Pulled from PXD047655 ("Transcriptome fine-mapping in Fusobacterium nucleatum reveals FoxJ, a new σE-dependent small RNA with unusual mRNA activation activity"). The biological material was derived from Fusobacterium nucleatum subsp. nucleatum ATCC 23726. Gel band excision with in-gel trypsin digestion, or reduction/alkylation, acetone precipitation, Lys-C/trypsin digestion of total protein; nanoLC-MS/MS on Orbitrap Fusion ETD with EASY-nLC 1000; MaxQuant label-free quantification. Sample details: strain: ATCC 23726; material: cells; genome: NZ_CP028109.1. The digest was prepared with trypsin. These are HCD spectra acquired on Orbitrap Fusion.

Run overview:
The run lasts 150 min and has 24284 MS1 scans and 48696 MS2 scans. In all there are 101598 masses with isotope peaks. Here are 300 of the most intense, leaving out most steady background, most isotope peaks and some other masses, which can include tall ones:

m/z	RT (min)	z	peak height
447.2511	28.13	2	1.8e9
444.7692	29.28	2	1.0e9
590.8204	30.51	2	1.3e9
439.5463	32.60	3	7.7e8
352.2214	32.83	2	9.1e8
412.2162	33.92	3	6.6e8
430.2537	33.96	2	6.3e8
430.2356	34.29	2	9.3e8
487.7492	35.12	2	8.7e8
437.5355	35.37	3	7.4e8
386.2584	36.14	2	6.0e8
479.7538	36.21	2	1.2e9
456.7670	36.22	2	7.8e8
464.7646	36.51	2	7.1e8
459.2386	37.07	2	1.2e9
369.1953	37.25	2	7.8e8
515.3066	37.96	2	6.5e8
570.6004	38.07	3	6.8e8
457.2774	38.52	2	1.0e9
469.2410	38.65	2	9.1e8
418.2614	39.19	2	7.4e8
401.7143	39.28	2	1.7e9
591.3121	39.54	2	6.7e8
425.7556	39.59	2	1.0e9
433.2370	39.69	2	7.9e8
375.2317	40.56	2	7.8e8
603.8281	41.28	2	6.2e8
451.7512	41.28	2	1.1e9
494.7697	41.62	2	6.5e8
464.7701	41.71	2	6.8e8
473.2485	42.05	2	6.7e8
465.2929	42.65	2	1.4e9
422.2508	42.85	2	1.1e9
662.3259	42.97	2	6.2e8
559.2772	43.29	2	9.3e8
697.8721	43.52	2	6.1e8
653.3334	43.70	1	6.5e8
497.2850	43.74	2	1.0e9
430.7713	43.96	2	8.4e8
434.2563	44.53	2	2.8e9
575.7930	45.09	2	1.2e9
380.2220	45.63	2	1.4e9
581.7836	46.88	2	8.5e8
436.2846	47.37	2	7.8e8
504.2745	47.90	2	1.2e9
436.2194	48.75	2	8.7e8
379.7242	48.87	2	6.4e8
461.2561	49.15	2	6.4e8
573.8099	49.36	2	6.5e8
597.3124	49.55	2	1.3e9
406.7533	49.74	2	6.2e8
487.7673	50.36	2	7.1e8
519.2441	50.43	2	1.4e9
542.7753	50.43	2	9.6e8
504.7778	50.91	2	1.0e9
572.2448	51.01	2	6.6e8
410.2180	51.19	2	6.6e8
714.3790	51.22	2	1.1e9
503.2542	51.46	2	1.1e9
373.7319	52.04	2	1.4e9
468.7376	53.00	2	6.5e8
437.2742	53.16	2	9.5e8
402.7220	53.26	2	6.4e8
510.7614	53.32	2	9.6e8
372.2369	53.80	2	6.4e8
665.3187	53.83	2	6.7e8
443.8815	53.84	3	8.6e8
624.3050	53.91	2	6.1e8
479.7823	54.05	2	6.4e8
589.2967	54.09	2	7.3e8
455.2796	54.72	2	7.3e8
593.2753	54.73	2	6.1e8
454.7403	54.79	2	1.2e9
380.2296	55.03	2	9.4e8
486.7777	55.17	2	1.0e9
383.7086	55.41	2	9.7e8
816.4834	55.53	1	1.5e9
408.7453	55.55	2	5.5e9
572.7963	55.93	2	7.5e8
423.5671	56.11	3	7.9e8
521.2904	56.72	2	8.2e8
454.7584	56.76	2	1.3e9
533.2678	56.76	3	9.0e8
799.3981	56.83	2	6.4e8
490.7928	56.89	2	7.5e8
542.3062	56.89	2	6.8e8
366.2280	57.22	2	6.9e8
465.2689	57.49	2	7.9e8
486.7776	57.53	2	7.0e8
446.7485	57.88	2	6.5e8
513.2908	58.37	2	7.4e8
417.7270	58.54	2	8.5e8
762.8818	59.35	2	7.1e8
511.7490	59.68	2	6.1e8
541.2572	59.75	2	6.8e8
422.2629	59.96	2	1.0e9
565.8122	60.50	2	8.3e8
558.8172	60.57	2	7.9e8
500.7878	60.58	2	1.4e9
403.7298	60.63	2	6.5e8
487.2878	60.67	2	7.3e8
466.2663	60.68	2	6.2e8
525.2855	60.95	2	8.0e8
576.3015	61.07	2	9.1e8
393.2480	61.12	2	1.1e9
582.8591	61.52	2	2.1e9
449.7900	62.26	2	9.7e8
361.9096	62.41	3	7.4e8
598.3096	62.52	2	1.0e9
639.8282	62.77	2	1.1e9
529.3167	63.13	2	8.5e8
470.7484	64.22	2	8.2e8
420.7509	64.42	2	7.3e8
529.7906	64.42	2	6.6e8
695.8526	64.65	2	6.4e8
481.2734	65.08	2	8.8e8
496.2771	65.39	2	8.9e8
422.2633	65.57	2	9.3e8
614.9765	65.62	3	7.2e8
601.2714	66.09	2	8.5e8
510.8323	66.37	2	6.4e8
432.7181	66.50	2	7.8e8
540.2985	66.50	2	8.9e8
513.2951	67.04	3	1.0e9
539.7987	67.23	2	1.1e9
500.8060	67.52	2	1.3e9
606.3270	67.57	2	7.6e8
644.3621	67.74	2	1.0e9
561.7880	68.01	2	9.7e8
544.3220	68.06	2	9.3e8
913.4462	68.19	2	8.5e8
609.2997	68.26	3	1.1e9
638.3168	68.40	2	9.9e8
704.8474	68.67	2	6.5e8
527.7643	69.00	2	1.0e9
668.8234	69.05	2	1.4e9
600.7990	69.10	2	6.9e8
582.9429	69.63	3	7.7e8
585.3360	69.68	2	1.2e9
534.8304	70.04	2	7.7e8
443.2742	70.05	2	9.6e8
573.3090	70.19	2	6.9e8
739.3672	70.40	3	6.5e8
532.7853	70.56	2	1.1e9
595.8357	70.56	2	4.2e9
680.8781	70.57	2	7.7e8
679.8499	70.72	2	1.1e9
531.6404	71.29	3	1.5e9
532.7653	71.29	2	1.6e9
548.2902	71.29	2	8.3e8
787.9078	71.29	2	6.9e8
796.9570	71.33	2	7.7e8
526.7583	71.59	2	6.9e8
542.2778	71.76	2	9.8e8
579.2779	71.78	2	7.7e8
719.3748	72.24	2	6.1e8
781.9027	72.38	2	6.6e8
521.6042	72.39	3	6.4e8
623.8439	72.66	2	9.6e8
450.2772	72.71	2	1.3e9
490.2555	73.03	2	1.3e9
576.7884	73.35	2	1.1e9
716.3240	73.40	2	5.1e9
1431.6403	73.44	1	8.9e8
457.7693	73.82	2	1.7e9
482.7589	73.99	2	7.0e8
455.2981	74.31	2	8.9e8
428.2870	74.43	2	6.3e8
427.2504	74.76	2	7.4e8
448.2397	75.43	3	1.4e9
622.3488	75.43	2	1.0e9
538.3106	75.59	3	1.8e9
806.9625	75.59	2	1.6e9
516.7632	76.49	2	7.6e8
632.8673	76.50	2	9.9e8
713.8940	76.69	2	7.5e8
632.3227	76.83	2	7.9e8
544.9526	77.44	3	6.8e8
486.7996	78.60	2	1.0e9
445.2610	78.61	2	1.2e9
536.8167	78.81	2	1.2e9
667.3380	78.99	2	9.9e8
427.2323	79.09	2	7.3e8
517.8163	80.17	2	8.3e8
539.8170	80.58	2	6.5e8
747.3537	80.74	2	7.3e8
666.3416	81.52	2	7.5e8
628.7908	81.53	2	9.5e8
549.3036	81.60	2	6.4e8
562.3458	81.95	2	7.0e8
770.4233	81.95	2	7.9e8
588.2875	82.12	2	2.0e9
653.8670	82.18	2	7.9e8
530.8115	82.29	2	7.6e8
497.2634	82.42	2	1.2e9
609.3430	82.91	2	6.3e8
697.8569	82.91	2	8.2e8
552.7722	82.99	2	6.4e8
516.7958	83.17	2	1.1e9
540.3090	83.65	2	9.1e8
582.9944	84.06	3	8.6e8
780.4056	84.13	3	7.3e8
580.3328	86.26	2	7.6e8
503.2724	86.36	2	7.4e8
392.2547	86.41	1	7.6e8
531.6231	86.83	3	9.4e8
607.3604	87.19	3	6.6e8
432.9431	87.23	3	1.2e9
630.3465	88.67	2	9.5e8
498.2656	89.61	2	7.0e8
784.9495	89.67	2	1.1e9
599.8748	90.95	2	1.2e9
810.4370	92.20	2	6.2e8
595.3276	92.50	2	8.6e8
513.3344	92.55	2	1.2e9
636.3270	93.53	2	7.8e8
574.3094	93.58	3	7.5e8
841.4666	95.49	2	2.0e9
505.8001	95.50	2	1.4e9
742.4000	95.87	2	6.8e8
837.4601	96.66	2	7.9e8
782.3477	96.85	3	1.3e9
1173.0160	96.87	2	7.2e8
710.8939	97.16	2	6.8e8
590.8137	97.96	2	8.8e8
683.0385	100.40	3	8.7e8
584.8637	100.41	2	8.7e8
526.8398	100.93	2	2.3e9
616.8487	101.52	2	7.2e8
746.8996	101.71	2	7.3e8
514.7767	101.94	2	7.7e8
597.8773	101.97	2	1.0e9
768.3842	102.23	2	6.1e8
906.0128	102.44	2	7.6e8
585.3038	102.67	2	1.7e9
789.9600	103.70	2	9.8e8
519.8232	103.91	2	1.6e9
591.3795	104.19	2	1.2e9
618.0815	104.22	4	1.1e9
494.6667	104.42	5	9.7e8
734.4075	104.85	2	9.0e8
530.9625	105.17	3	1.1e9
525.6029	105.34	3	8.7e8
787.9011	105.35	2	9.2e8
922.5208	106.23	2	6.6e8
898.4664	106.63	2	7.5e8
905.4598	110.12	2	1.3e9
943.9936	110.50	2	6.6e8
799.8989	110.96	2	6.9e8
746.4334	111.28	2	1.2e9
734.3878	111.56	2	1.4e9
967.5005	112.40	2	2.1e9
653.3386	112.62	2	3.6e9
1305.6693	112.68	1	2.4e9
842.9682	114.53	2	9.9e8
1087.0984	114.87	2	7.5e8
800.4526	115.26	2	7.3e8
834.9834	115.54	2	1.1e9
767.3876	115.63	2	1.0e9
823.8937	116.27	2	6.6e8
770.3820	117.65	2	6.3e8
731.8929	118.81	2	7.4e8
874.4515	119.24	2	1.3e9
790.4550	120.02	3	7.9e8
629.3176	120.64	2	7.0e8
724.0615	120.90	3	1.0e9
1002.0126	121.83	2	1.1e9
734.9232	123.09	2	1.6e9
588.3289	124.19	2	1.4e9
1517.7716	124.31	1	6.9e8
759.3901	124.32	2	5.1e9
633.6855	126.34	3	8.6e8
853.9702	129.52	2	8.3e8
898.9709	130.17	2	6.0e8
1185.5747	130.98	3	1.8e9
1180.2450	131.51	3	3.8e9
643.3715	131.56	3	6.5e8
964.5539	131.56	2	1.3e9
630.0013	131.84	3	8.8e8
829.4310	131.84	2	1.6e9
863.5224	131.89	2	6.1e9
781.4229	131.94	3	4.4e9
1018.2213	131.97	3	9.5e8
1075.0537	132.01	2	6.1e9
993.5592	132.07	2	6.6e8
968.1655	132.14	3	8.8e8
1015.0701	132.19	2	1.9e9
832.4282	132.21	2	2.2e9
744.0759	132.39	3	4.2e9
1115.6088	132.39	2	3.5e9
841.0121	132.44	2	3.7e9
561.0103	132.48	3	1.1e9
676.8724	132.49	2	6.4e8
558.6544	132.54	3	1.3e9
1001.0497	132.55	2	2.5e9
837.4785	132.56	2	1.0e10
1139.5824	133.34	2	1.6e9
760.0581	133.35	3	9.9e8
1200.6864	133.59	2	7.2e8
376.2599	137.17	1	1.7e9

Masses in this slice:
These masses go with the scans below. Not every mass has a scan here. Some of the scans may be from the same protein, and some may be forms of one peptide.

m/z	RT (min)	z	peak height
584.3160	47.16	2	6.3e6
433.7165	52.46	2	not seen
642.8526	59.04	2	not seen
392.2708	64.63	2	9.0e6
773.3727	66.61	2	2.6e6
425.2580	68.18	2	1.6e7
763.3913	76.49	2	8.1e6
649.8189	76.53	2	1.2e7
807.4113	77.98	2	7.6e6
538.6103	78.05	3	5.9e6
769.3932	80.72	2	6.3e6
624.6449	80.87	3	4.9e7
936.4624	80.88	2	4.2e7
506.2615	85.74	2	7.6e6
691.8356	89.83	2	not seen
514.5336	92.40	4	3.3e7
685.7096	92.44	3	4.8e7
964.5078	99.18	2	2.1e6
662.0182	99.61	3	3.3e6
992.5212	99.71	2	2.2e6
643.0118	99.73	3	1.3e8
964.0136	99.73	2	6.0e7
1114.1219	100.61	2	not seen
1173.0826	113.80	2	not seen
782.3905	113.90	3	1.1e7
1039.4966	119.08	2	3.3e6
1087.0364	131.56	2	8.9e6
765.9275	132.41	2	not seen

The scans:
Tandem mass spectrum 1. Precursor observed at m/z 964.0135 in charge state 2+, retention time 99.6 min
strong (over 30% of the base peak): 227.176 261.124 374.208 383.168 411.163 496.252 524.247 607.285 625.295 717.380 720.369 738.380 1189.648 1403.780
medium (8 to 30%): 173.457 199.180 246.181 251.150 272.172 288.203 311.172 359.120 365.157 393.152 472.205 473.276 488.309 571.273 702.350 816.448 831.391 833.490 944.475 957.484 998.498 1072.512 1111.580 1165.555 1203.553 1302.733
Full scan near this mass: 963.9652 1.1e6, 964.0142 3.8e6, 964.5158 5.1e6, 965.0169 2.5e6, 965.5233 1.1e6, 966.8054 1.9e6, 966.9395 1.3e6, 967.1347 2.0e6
Sequence: GTDHITLPYIVNDELVK [99%]
From: Urocanate hydratase (hutU, D5RDU2)
Peak annotations: 246.181 (y2), 251.150 (internal HI), 261.124 (internal PY), 359.120 (internal NDE), 374.208 (internal LPY), 383.168 (a4), 393.152 (b4-H2O), 411.163 (b4), 472.205 (internal NDEL), 473.276 (internal PYIV), 488.309 (y4), 496.252 (a5), 524.247 (b5), 607.285 (b6-H2O), 625.295 (b6), 702.350 (internal PYIVND), 717.380 (y6), 720.369 (b13++), 738.380 (b7), 816.448 (y7), 998.498 (b9), 1111.580 (b10), 1189.648 (y10), 1302.733 (y11), 1403.780 (y12)

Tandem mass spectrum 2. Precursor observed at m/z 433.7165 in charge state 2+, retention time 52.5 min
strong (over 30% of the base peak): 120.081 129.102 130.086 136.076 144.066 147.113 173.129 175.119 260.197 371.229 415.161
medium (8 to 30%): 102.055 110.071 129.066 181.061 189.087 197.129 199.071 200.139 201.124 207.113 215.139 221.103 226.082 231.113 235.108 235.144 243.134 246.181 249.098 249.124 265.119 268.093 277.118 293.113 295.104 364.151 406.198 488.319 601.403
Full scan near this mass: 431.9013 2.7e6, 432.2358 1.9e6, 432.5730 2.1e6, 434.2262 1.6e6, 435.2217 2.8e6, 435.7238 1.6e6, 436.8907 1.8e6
Sequence: ENSFELK [30%] / anything else [70%]
From: Stage II sporulation protein E (rsbU, D5RCK9), if the peptide is right
Peak annotations: 102.055 (a1), 120.081 (imm. F), 129.102 (y1-H2O), 130.086 (y1-NH3), 147.113 (y1), 226.082 (b2-H2O), 260.197 (y2), 364.151 (internal SFE), 371.229 (y3-H2O)

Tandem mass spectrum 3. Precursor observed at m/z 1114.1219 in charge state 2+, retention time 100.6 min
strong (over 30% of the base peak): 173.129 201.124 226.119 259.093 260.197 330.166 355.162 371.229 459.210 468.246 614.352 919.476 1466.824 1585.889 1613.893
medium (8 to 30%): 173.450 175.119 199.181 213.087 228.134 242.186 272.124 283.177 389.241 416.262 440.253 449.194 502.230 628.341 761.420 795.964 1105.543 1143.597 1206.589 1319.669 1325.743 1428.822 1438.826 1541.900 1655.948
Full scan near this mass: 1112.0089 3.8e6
Sequence: TVEEINLSTRPILFPQEIK [99%]
From: Uncharacterized protein (HMPREF0397_0366, D5RAY1)
Peak annotations: 173.129 (a2), 201.124 (b2), 226.119 (internal PQ), 228.134 (internal IN), 242.186 (y2-H2O), 259.093 (internal EE), 260.197 (y2), 330.166 (b3), 355.162 (internal PQE), 371.229 (y3-H2O), 389.241 (y3), 459.210 (b4), 468.246 (internal PQEI), 502.230 (internal FPQE), 614.352 (y5), 761.420 (y6), 1143.597 (b10), 1428.822 (y12), 1438.826 (a13), 1466.824 (b13), 1541.900 (y13), 1585.889 (a14), 1613.893 (b14), 1655.948 (y14)

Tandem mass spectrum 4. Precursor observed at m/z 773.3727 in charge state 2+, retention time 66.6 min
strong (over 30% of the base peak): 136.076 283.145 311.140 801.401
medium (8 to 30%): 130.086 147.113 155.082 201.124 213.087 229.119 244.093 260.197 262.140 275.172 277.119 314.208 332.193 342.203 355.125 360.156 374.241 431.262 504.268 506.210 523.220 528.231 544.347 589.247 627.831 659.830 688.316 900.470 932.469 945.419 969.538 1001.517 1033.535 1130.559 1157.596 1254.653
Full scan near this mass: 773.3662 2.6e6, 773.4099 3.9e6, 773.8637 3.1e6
Sequence: QENELNNSIDEIK [90%]
From: Stage II sporulation protein E (rsbU, D5RCK9)
Peak annotations: 130.086 (y1-NH3), 147.113 (y1), 260.197 (y2), 355.125 (b3-NH3), 504.268 (y4), 801.401 (y7-NH3), 932.469 (y8)

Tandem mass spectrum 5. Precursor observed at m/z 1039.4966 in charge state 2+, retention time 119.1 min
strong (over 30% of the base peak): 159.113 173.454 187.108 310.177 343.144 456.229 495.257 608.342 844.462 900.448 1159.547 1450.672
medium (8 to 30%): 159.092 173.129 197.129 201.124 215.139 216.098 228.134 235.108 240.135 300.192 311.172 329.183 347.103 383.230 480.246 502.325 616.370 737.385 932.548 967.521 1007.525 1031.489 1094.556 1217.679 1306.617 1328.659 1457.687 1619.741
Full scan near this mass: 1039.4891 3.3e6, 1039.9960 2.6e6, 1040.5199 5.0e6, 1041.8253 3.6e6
Sequence: GSIDFTESFSYPMNLLEK [90%]
From: Stage II sporulation protein E (rsbU, D5RCK9)
Peak annotations: 240.135 (b3-H2O), 343.144 (internal PMN), 456.229 (internal PMNL), 502.325 (y4), 616.370 (y5), 844.462 (y7), 1007.525 (y8), 1094.556 (y9), 1328.659 (y11)
Further peaks fit a co-eluting peptide: SVLTNLGSFGAMYELGQYK [z=2] - 187.108 (b2), 300.192 (b3), 310.177 (y2), 495.257 (y4), 608.342 (y5), 737.385 (y6), 900.448 (y7), 1031.489 (y8), 1159.547 (y10), 1306.617 (y11), 1450.672 (y13)

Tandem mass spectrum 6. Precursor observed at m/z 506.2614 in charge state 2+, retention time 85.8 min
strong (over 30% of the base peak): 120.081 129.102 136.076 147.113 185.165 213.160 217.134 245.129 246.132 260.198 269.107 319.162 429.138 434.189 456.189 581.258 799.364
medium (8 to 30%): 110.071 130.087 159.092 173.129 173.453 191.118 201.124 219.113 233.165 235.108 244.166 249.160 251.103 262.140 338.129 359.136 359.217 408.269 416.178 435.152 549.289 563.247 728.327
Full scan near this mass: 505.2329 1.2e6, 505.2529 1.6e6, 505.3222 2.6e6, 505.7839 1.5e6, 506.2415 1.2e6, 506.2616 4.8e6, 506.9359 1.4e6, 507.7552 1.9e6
Sequence: VLAFFN[Deamidated]GDK [99%]
From: Uncharacterized protein (HMPREF0397_0366, D5RAY1)
Peak annotations: 120.081 (imm. F), 129.102 (y1-H2O), 130.087 (y1-NH3), 147.113 (y1), 185.165 (a2), 191.118 (internal AF-CO), 213.160 (b2), 219.113 (internal AF), 262.140 (y2), 319.162 (y3), 416.178 (y4-H2O), 434.189 (y4), 435.152 (internal FN[Deamidated]GD), 563.247 (y5-H2O), 581.258 (y5), 728.327 (y6), 799.364 (y7)

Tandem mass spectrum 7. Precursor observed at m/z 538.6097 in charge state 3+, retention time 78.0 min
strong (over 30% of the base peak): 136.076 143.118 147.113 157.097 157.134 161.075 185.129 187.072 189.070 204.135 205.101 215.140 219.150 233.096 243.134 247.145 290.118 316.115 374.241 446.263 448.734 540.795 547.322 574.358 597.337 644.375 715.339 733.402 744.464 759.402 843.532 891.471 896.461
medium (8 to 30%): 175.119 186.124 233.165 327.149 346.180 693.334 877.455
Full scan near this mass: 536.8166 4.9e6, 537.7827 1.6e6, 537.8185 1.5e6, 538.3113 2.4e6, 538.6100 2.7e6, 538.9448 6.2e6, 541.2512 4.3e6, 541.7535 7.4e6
Sequence: GMTMIALHN[Deamidated]GGGVGIGK [99%]
From: Urocanate hydratase (hutU, D5RDU2)
Peak annotations: 147.113 (y1), 161.075 (a2), 186.124 (y2-H2O), 189.070 (b2), 204.135 (y2), 290.118 (b3), 346.180 (internal TMI), 374.241 (y4), 448.734 (y10++), 540.795 (y12++), 597.337 (y13++), 644.375 (y8), 759.402 (y9), 896.461 (y10)

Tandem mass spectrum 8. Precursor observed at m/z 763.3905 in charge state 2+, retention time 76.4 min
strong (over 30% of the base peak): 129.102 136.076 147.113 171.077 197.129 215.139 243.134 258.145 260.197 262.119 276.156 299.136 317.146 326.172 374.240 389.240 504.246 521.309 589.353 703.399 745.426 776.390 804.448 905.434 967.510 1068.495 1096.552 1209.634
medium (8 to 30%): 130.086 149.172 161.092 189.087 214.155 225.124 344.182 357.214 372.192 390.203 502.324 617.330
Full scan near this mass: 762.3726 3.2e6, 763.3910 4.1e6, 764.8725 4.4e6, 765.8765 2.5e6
Sequence: STQLEYTNSLLEK [99%]
From: Stage II sporulation protein E (rsbU, D5RCK9)
Peak annotations: 129.102 (y1-H2O), 130.086 (y1-NH3), 136.076 (imm. Y), 147.113 (y1), 161.092 (a2), 171.077 (b2-H2O), 189.087 (b2), 215.139 (internal LE-CO), 225.124 (internal LE-H2O), 243.134 (internal LE), 258.145 (y2-H2O), 276.156 (y2), 299.136 (b3-H2O), 317.146 (b3), 389.240 (y3), 502.324 (y4), 589.353 (y5), 703.399 (y6), 804.448 (y7), 967.510 (y8), 1096.552 (y9), 1209.634 (y10)

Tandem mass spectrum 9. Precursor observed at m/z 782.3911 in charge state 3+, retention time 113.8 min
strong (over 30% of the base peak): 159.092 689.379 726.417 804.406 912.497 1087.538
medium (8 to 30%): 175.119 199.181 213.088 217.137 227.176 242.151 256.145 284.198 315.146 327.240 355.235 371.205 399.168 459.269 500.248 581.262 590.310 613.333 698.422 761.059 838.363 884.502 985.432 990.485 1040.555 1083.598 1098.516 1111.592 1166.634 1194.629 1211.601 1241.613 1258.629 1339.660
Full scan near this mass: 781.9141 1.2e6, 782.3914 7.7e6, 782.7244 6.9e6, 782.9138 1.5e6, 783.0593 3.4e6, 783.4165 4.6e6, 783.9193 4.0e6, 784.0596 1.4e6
Sequence: RVDEILWQAM[Oxidation]PWDVMGGVAR [99%]
From: Urocanate hydratase (hutU, D5RDU2)
Peak annotations: 159.092 (imm. W), 175.119 (y1), 199.181 (internal IL-CO), 227.176 (internal IL), 315.146 (internal WQ), 371.205 (b3), 399.168 (internal PWD), 459.269 (y5), 500.248 (b4), 590.310 (y6), 613.333 (b5), 689.379 (y7), 698.422 (a6), 726.417 (b6), 761.059 (precursor-CH4SO+++), 804.406 (y8), 884.502 (a7), 912.497 (b7), 990.485 (y9), 1040.555 (b8), 1083.598 (a9), 1087.538 (y10), 1111.592 (b9), 1194.629 (b10-CH4SO), 1241.613 (b10-NH3), 1258.629 (b10)

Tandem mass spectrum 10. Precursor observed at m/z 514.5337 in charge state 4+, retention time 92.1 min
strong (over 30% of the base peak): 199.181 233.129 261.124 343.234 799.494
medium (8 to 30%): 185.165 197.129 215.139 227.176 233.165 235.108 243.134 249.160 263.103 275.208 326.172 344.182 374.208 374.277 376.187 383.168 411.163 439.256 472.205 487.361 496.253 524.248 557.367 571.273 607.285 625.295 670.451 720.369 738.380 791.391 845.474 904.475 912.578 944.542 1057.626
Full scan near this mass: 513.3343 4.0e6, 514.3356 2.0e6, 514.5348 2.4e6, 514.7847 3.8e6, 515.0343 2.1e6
Compared with scan 1, the neutral mass is about 128.09 Da heavier. The peaks in common include scan 1's b4, b5, b6, b7 and b13++. Moved by the same mass: that scan's y2 to 374.277 (y3 here), y6 to 845.474 (y7 here), y7 to 944.542 (y8 here).
Sequence: GTDHITLPYIVNDELVKK [99%]
From: Urocanate hydratase (hutU, D5RDU2)
Peak annotations: 275.208 (y2), 374.208 (internal LPY), 374.277 (y3), 383.168 (a4), 411.163 (b4), 472.205 (internal NDEL), 487.361 (y4), 496.253 (a5), 524.248 (b5), 607.285 (b6-H2O), 625.295 (b6), 720.369 (b13++), 738.380 (b7), 845.474 (y7), 944.542 (y8), 1057.626 (y9)

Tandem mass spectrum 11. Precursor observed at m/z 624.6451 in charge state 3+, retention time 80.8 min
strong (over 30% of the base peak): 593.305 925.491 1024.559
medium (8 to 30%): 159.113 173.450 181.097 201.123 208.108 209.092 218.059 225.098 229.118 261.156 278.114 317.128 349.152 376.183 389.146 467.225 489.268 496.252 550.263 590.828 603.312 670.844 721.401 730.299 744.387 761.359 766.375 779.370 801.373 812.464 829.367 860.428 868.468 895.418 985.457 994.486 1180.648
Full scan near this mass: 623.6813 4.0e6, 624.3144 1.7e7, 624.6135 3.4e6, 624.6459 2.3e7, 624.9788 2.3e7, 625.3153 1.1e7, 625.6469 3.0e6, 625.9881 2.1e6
Sequence: NPHSIETVVEYNLDNK [99%]
From: Urocanate hydratase (hutU, D5RDU2)
Peak annotations: 261.156 (y2), 376.183 (y3), 467.225 (internal HSIE), 489.268 (y4), 603.312 (y5), 761.359 (b7-H2O), 766.375 (y6), 779.370 (b7), 860.428 (b8-H2O), 895.418 (y7), 994.486 (y8)
Further peaks fit a co-eluting peptide: QPASFC[Carbamidomethyl]GVVGFKPTYGR [z=3] - 496.252 (y4), 593.305 (y5), 721.401 (y6), 868.468 (y7), 925.491 (y8), 1024.559 (y9), 1180.648 (y11)

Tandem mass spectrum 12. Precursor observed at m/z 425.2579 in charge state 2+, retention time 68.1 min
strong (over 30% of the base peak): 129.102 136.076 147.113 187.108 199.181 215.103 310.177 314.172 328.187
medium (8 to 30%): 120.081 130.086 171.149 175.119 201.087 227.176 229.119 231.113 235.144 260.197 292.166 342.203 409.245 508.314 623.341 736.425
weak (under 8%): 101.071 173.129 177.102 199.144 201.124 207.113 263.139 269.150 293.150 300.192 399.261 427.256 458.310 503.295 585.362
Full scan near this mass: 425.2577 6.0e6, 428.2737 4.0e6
Sequence: LLDVVYK [99%]
From: Stage II sporulation protein E (rsbU, D5RCK9)
Peak annotations: 129.102 (y1-H2O), 130.086 (y1-NH3), 136.076 (imm. Y), 147.113 (y1), 171.149 (internal VV-CO), 187.108 (internal DV-CO), 199.144 (internal VV), 199.181 (a2), 201.124 (internal LD-CO), 215.103 (internal DV), 227.176 (b2), 229.119 (internal LD), 235.144 (internal VY-CO), 263.139 (internal VY), 292.166 (y2-H2O), 293.150 (y2-NH3), 310.177 (y2), 314.172 (internal DVV), 328.187 (internal LDV), 342.203 (b3), 409.245 (y3), 427.256 (internal LDVV), 508.314 (y4), 623.341 (y5), 736.425 (y6)

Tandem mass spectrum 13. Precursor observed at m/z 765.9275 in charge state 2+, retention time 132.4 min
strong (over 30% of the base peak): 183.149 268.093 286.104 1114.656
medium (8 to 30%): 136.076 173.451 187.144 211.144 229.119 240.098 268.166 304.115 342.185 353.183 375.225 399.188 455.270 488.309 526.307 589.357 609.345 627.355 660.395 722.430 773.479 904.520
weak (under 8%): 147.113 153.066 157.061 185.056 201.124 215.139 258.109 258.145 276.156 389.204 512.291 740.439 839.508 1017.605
Sequence: unassigned

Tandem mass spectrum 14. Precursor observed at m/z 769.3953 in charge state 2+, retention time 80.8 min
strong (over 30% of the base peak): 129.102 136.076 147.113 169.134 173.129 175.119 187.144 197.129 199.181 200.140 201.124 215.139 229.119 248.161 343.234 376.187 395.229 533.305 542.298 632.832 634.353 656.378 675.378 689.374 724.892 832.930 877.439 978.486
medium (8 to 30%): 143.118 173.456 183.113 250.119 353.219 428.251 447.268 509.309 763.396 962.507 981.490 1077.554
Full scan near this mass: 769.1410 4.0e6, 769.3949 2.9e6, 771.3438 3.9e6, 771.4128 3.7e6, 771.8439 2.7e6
Sequence: SINGGFGMVLDGSKR [90%]
From: Urocanate hydratase (hutU, D5RDU2)
Peak annotations: 173.129 (a2), 175.119 (y1), 183.113 (b2-H2O), 201.124 (b2), 447.268 (y4), 675.378 (y6), 962.507 (y9)

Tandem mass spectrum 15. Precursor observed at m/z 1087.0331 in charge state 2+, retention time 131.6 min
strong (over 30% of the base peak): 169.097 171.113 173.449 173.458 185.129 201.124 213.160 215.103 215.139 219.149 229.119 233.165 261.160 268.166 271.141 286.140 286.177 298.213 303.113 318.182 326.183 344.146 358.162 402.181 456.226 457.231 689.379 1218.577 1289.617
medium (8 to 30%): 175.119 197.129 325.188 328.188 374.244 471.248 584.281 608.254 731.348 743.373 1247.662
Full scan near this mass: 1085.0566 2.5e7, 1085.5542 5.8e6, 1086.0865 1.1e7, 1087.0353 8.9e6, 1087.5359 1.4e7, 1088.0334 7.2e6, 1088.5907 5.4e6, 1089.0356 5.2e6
Sequence: VDEILWQAMPWDVMGGVAR [90%]
From: Urocanate hydratase (hutU, D5RDU2)
Peak annotations: 175.119 (y1), 215.103 (b2), 344.146 (b3), 457.231 (b4), 689.379 (y7), 1218.577 (y11), 1289.617 (y12)

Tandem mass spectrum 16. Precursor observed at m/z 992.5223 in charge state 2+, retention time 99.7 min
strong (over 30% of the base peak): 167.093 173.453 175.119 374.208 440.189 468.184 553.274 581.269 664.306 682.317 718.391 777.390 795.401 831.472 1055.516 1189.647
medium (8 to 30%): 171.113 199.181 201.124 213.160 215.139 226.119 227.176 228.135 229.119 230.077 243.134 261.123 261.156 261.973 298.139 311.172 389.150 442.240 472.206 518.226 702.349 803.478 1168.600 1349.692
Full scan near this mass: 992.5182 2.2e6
Sequence: GTDH[Carbamidomethyl]ITLPYIVNDELVK [35%] / anything else [65%]
From: Urocanate hydratase (hutU, D5RDU2), if the peptide is right
Peak annotations: 374.208 (internal LPY), 440.189 (a4), 468.184 (b4), 472.206 (internal NDEL), 553.274 (a5), 581.269 (b5), 664.306 (b6-H2O), 682.317 (b6), 702.349 (internal PYIVND), 777.390 (b7-H2O), 795.401 (b7), 1055.516 (b9), 1168.600 (b10), 1189.647 (y10)

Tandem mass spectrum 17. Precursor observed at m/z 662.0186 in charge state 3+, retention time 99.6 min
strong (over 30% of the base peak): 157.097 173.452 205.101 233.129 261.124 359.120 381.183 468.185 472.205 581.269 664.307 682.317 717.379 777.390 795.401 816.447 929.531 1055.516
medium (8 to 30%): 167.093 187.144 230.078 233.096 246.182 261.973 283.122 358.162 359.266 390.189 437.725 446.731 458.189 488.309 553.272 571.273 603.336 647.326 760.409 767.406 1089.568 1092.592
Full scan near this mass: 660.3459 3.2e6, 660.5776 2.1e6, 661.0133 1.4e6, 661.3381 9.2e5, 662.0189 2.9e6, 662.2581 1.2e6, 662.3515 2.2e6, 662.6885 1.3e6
Compared with scan 1, this peptide measures about 57.02 Da heavier. Shared peaks include scan 1's y2, y4, y6 and y7. Moved by the same mass: that scan's b4 to 468.185, b5 to 581.269, b6 to 682.317, b7 to 795.401, b9 to 1055.516.
Sequence: GTDH[Carbamidomethyl]ITLPYIVNDELVK [60%] / [Carbamidomethyl]-GTDHITLPYIVNDELVK [15%] / anything else [25%]
These differ only in where the modification sits.
From: Urocanate hydratase (hutU, D5RDU2), if the peptide is right
Peak annotations under the best match: 230.078 (internal ND), 233.129 (internal PY-CO), 246.182 (y2), 261.124 (internal PY), 358.162 (internal DEL), 359.120 (internal NDE), 359.266 (y3), 437.725 (b8-H2O++), 446.731 (b8++), 458.189 (internal VNDE), 468.185 (b4), 472.205 (internal NDEL), 488.309 (y4), 553.272 (a5), 581.269 (b5), 603.336 (y5), 664.307 (b6-H2O), 682.317 (b6), 717.379 (y6), 767.406 (a7), 777.390 (b7-H2O), 795.401 (b7), 816.447 (y7), 929.531 (y8), 1055.516 (b9), 1092.592 (y9)

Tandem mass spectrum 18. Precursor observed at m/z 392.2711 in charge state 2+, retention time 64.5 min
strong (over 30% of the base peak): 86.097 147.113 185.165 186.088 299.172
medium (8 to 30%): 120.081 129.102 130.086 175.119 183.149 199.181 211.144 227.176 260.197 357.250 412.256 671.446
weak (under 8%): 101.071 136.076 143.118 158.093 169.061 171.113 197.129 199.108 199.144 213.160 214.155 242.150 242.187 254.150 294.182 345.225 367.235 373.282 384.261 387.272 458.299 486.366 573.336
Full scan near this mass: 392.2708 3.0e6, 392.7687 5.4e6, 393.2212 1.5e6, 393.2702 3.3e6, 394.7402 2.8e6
Sequence: VIITPLK [99%]
From: Stage II sporulation protein E (rsbU, D5RCK9)
Peak annotations: 86.097 (imm. L/I), 129.102 (y1-H2O), 130.086 (y1-NH3), 147.113 (y1), 183.149 (internal PL-CO), 185.165 (a2), 199.108 (internal TP), 199.181 (internal II-CO), 211.144 (internal PL), 213.160 (b2), 227.176 (internal II), 242.187 (y2-H2O), 260.197 (y2), 357.250 (y3), 458.299 (y4)
Further peaks fit a co-eluting peptide: IGQILIK [z=2] - 171.113 (b2), 299.172 (b3), 373.282 (y3), 412.256 (b4), 486.366 (y4), 671.446 (y6)

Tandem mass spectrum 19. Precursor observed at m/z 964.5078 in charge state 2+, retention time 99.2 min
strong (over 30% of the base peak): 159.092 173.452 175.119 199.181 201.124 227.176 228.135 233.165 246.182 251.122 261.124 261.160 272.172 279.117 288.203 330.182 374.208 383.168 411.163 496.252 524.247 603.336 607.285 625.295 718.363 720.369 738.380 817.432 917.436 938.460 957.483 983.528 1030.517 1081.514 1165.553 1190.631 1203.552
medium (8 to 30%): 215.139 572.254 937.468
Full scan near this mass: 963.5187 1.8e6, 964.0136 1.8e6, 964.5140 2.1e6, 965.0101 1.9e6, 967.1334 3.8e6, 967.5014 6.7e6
Relative to scan 1, this peptide measures about 0.99 Da heavier. Recurring here: scan 1's b4, b5, b6, b7 and y2. Shifted by that mass: scan 1's y6 to 718.363, y7 to 817.432, y10 to 1190.631.
Sequence: GTDHITLPYIVN[Deamidated]DELVK [99%]
From: Urocanate hydratase (hutU, D5RDU2)
Peak annotations: 246.182 (y2), 374.208 (internal LPY), 383.168 (a4), 411.163 (b4), 496.252 (a5), 524.247 (b5), 603.336 (y5), 607.285 (b6-H2O), 625.295 (b6), 718.363 (y6), 720.369 (b7-H2O), 738.380 (b7), 817.432 (y7), 1190.631 (y10)

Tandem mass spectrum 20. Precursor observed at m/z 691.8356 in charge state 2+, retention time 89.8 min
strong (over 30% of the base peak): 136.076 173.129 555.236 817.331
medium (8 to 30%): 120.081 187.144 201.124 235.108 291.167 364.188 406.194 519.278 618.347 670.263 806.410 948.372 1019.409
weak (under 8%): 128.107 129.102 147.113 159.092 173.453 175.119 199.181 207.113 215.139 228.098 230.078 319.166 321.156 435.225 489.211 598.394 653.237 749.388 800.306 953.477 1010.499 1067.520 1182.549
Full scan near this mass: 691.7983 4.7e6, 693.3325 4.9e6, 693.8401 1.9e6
Sequence: SIN[Deamidated]GGFGMVLDGSK [99%]
From: Urocanate hydratase (hutU, D5RDU2)
Peak annotations: 120.081 (imm. F), 129.102 (y1-H2O), 147.113 (y1), 173.129 (a2), 201.124 (b2), 230.078 (internal N[Deamidated]GG), 291.167 (y3), 406.194 (y4), 519.278 (y5), 618.347 (y6), 749.388 (y7), 806.410 (y8), 953.477 (y9), 1010.499 (y10), 1067.520 (y11), 1182.549 (y12)

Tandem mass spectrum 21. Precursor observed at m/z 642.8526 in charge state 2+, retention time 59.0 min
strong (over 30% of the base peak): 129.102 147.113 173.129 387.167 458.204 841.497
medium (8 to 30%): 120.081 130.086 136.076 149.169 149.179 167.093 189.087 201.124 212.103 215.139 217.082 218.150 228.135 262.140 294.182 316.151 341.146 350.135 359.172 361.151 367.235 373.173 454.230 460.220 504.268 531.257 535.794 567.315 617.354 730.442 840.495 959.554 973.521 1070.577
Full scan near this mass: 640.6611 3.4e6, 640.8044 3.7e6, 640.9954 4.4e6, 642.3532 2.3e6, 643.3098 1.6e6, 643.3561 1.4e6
Sequence: TDVQPLLNQGAK at M+1 [80%] / anything else [20%]
From: Putative CoA-substrate-specific enzyme activase (HMPREF0397_0893, D5RCF8), if the peptide is right
Peak annotations: 129.102 (y1-H2O), 130.086 (y1-NH3), 147.113 (y1), 189.087 (a2), 201.124 (y2-NH3), 217.082 (b2), 218.150 (y2), 316.151 (b3), 840.495 (y8), 841.497 (y8 isotope)

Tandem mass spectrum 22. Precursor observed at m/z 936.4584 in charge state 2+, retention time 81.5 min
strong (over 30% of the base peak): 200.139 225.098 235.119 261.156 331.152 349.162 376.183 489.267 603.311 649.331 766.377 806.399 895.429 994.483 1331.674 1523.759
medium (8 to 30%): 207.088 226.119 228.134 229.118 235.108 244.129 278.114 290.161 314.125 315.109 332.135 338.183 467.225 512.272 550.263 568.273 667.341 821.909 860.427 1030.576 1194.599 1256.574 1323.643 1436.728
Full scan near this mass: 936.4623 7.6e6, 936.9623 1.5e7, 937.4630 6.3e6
Same neutral mass as scan 11, in a different charge state. Shared peaks include that scan's y2, y3, y4, y5, y6 and y8.
Sequence: NPHSIETVVEYNLDNK [99%]
From: Urocanate hydratase (hutU, D5RDU2)
Peak annotations: 200.139 (internal NL-CO), 207.088 (internal HS-H2O), 225.098 (internal HS), 228.134 (internal NL), 229.118 (internal VE), 235.119 (internal PH), 244.129 (y2-NH3), 261.156 (y2), 278.114 (internal YN), 331.152 (b3-H2O), 332.135 (b3-NH3), 338.183 (internal HSI), 349.162 (b3), 376.183 (y3), 467.225 (internal HSIE), 489.267 (y4), 603.311 (y5), 766.377 (y6), 821.909 (y14-H2O++), 860.427 (b8-H2O), 994.483 (y8), 1194.599 (y10), 1323.643 (y11), 1436.728 (y12), 1523.759 (y13)

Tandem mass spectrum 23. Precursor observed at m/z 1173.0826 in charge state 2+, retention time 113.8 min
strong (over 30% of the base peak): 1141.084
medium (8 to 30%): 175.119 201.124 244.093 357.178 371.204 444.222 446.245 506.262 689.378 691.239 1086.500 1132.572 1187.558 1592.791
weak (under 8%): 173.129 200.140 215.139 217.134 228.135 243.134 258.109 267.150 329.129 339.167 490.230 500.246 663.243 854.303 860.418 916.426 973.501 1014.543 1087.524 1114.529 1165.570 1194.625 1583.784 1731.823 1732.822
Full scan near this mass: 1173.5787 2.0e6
The same neutral mass as scan 9, at another charge and at about the same time. Shared peaks include scan 9's b3, b4, y1, y7 and y10.
Sequence: RVDEILWQAM[Oxidation]PWDVMGGVAR [90%]
From: Urocanate hydratase (hutU, D5RDU2)
Peak annotations: 175.119 (y1), 371.204 (b3), 500.246 (b4), 689.378 (y7), 1087.524 (y10), 1141.084 (precursor-CH4SO++), 1194.625 (b10-CH4SO), 1592.791 (b13-CH4SO), 1732.822 (y15)

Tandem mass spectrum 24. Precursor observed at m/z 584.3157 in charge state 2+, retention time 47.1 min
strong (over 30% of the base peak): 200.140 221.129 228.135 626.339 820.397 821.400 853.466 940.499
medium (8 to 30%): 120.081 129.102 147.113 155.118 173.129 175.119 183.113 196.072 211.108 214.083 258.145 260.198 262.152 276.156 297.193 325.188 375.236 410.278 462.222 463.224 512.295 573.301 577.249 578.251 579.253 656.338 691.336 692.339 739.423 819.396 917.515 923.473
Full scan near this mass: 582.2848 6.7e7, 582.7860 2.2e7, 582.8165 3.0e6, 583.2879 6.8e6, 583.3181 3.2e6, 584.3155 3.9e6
Sequence: NLSNLNHISR [99%]
From: Stage II sporulation protein E (rsbU, D5RCK9)
Peak annotations: 175.119 (y1), 200.140 (a2), 211.108 (b2-NH3), 228.135 (b2), 262.152 (y2), 375.236 (y3), 512.295 (y4), 626.339 (y5), 656.338 (b6), 739.423 (y6), 853.466 (y7), 923.473 (y8-NH3), 940.499 (y8)

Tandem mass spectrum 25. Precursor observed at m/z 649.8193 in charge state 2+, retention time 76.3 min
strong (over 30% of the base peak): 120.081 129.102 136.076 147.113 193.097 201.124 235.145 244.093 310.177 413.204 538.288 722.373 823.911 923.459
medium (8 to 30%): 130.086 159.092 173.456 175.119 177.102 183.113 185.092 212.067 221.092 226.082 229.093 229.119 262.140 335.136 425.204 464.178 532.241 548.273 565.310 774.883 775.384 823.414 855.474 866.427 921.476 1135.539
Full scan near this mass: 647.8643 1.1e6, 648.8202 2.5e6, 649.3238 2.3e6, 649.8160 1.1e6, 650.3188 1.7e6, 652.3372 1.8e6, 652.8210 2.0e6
Sequence: GYNEIPSLDYK [98%]
From: Uncharacterized protein (HMPREF0397_0366, D5RAY1)
Peak annotations: 129.102 (y1-H2O), 130.086 (y1-NH3), 136.076 (imm. Y), 147.113 (y1), 193.097 (a2), 221.092 (b2), 310.177 (y2), 335.136 (b3), 413.204 (internal PSLD), 425.204 (y3), 464.178 (b4), 538.288 (y4), 722.373 (y6)

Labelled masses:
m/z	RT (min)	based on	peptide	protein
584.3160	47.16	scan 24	NLSNLNHISR	rsbU
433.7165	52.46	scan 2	ENSFELK (only a guess)	rsbU, if the peptide is right
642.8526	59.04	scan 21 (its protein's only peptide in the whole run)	TDVQPLLNQGAK at M+1 (uncertain)	Putative CoA-substrate-specific enzyme activase (D5RCF8), if the peptide is right (rests on one peptide)
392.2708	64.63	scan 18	VIITPLK	rsbU
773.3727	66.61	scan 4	QENELNNSIDEIK	rsbU
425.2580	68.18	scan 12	LLDVVYK	rsbU
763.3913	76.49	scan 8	STQLEYTNSLLEK	rsbU
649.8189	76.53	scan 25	GYNEIPSLDYK	Uncharacterized protein (D5RAY1)
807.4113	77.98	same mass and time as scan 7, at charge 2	GMTMIALHN[Deamidated]GGGVGIGK	hutU
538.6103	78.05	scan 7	GMTMIALHN[Deamidated]GGGVGIGK	hutU
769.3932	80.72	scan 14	SINGGFGMVLDGSKR	hutU
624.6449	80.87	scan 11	NPHSIETVVEYNLDNK	hutU
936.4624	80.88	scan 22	NPHSIETVVEYNLDNK	hutU
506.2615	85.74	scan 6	VLAFFN[Deamidated]GDK	Uncharacterized protein (D5RAY1)
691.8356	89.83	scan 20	SIN[Deamidated]GGFGMVLDGSK	hutU
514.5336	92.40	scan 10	GTDHITLPYIVNDELVKK	hutU
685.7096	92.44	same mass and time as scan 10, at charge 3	GTDHITLPYIVNDELVKK	hutU
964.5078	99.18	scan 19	GTDHITLPYIVN[Deamidated]DELVK	hutU
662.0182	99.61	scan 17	GTDH[Carbamidomethyl]ITLPYIVNDELVK (uncertain)	hutU, if the peptide is right
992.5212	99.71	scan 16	GTDH[Carbamidomethyl]ITLPYIVNDELVK (only a guess)	hutU, if the peptide is right
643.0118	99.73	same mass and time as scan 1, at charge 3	GTDHITLPYIVNDELVK	hutU
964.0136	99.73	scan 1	GTDHITLPYIVNDELVK	hutU
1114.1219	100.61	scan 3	TVEEINLSTRPILFPQEIK	Uncharacterized protein (D5RAY1)
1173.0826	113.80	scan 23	RVDEILWQAM[Oxidation]PWDVMGGVAR	hutU
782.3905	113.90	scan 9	RVDEILWQAM[Oxidation]PWDVMGGVAR	hutU
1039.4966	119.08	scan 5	GSIDFTESFSYPMNLLEK	rsbU
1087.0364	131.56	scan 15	VDEILWQAMPWDVMGGVAR	hutU
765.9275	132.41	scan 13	unassigned	-

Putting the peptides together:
- Scans 1, 7, 9, 10, 11, 14, 15, 19, 20, 22 and 23: 8 peptides of Urocanate hydratase (hutU, D5RDU2). These scans cover residues 580-630 and 636-669 of its 673 residues. Scans 16 and 17 may belong here too.
- Scans 3, 6 and 25: 3 peptides of Uncharacterized protein (HMPREF0397_0366, D5RAY1). These scans cover residues 85-95 and 112-139 of its 181 residues.
- Scans 4, 5, 8, 12, 18 and 24: 6 peptides of Stage II sporulation protein E (rsbU, D5RCK9). These scans cover residues 67-79, 96-108, 112-121, 166-183, 208-214 and 462-468 of its 507 residues. Scan 2 may belong here too.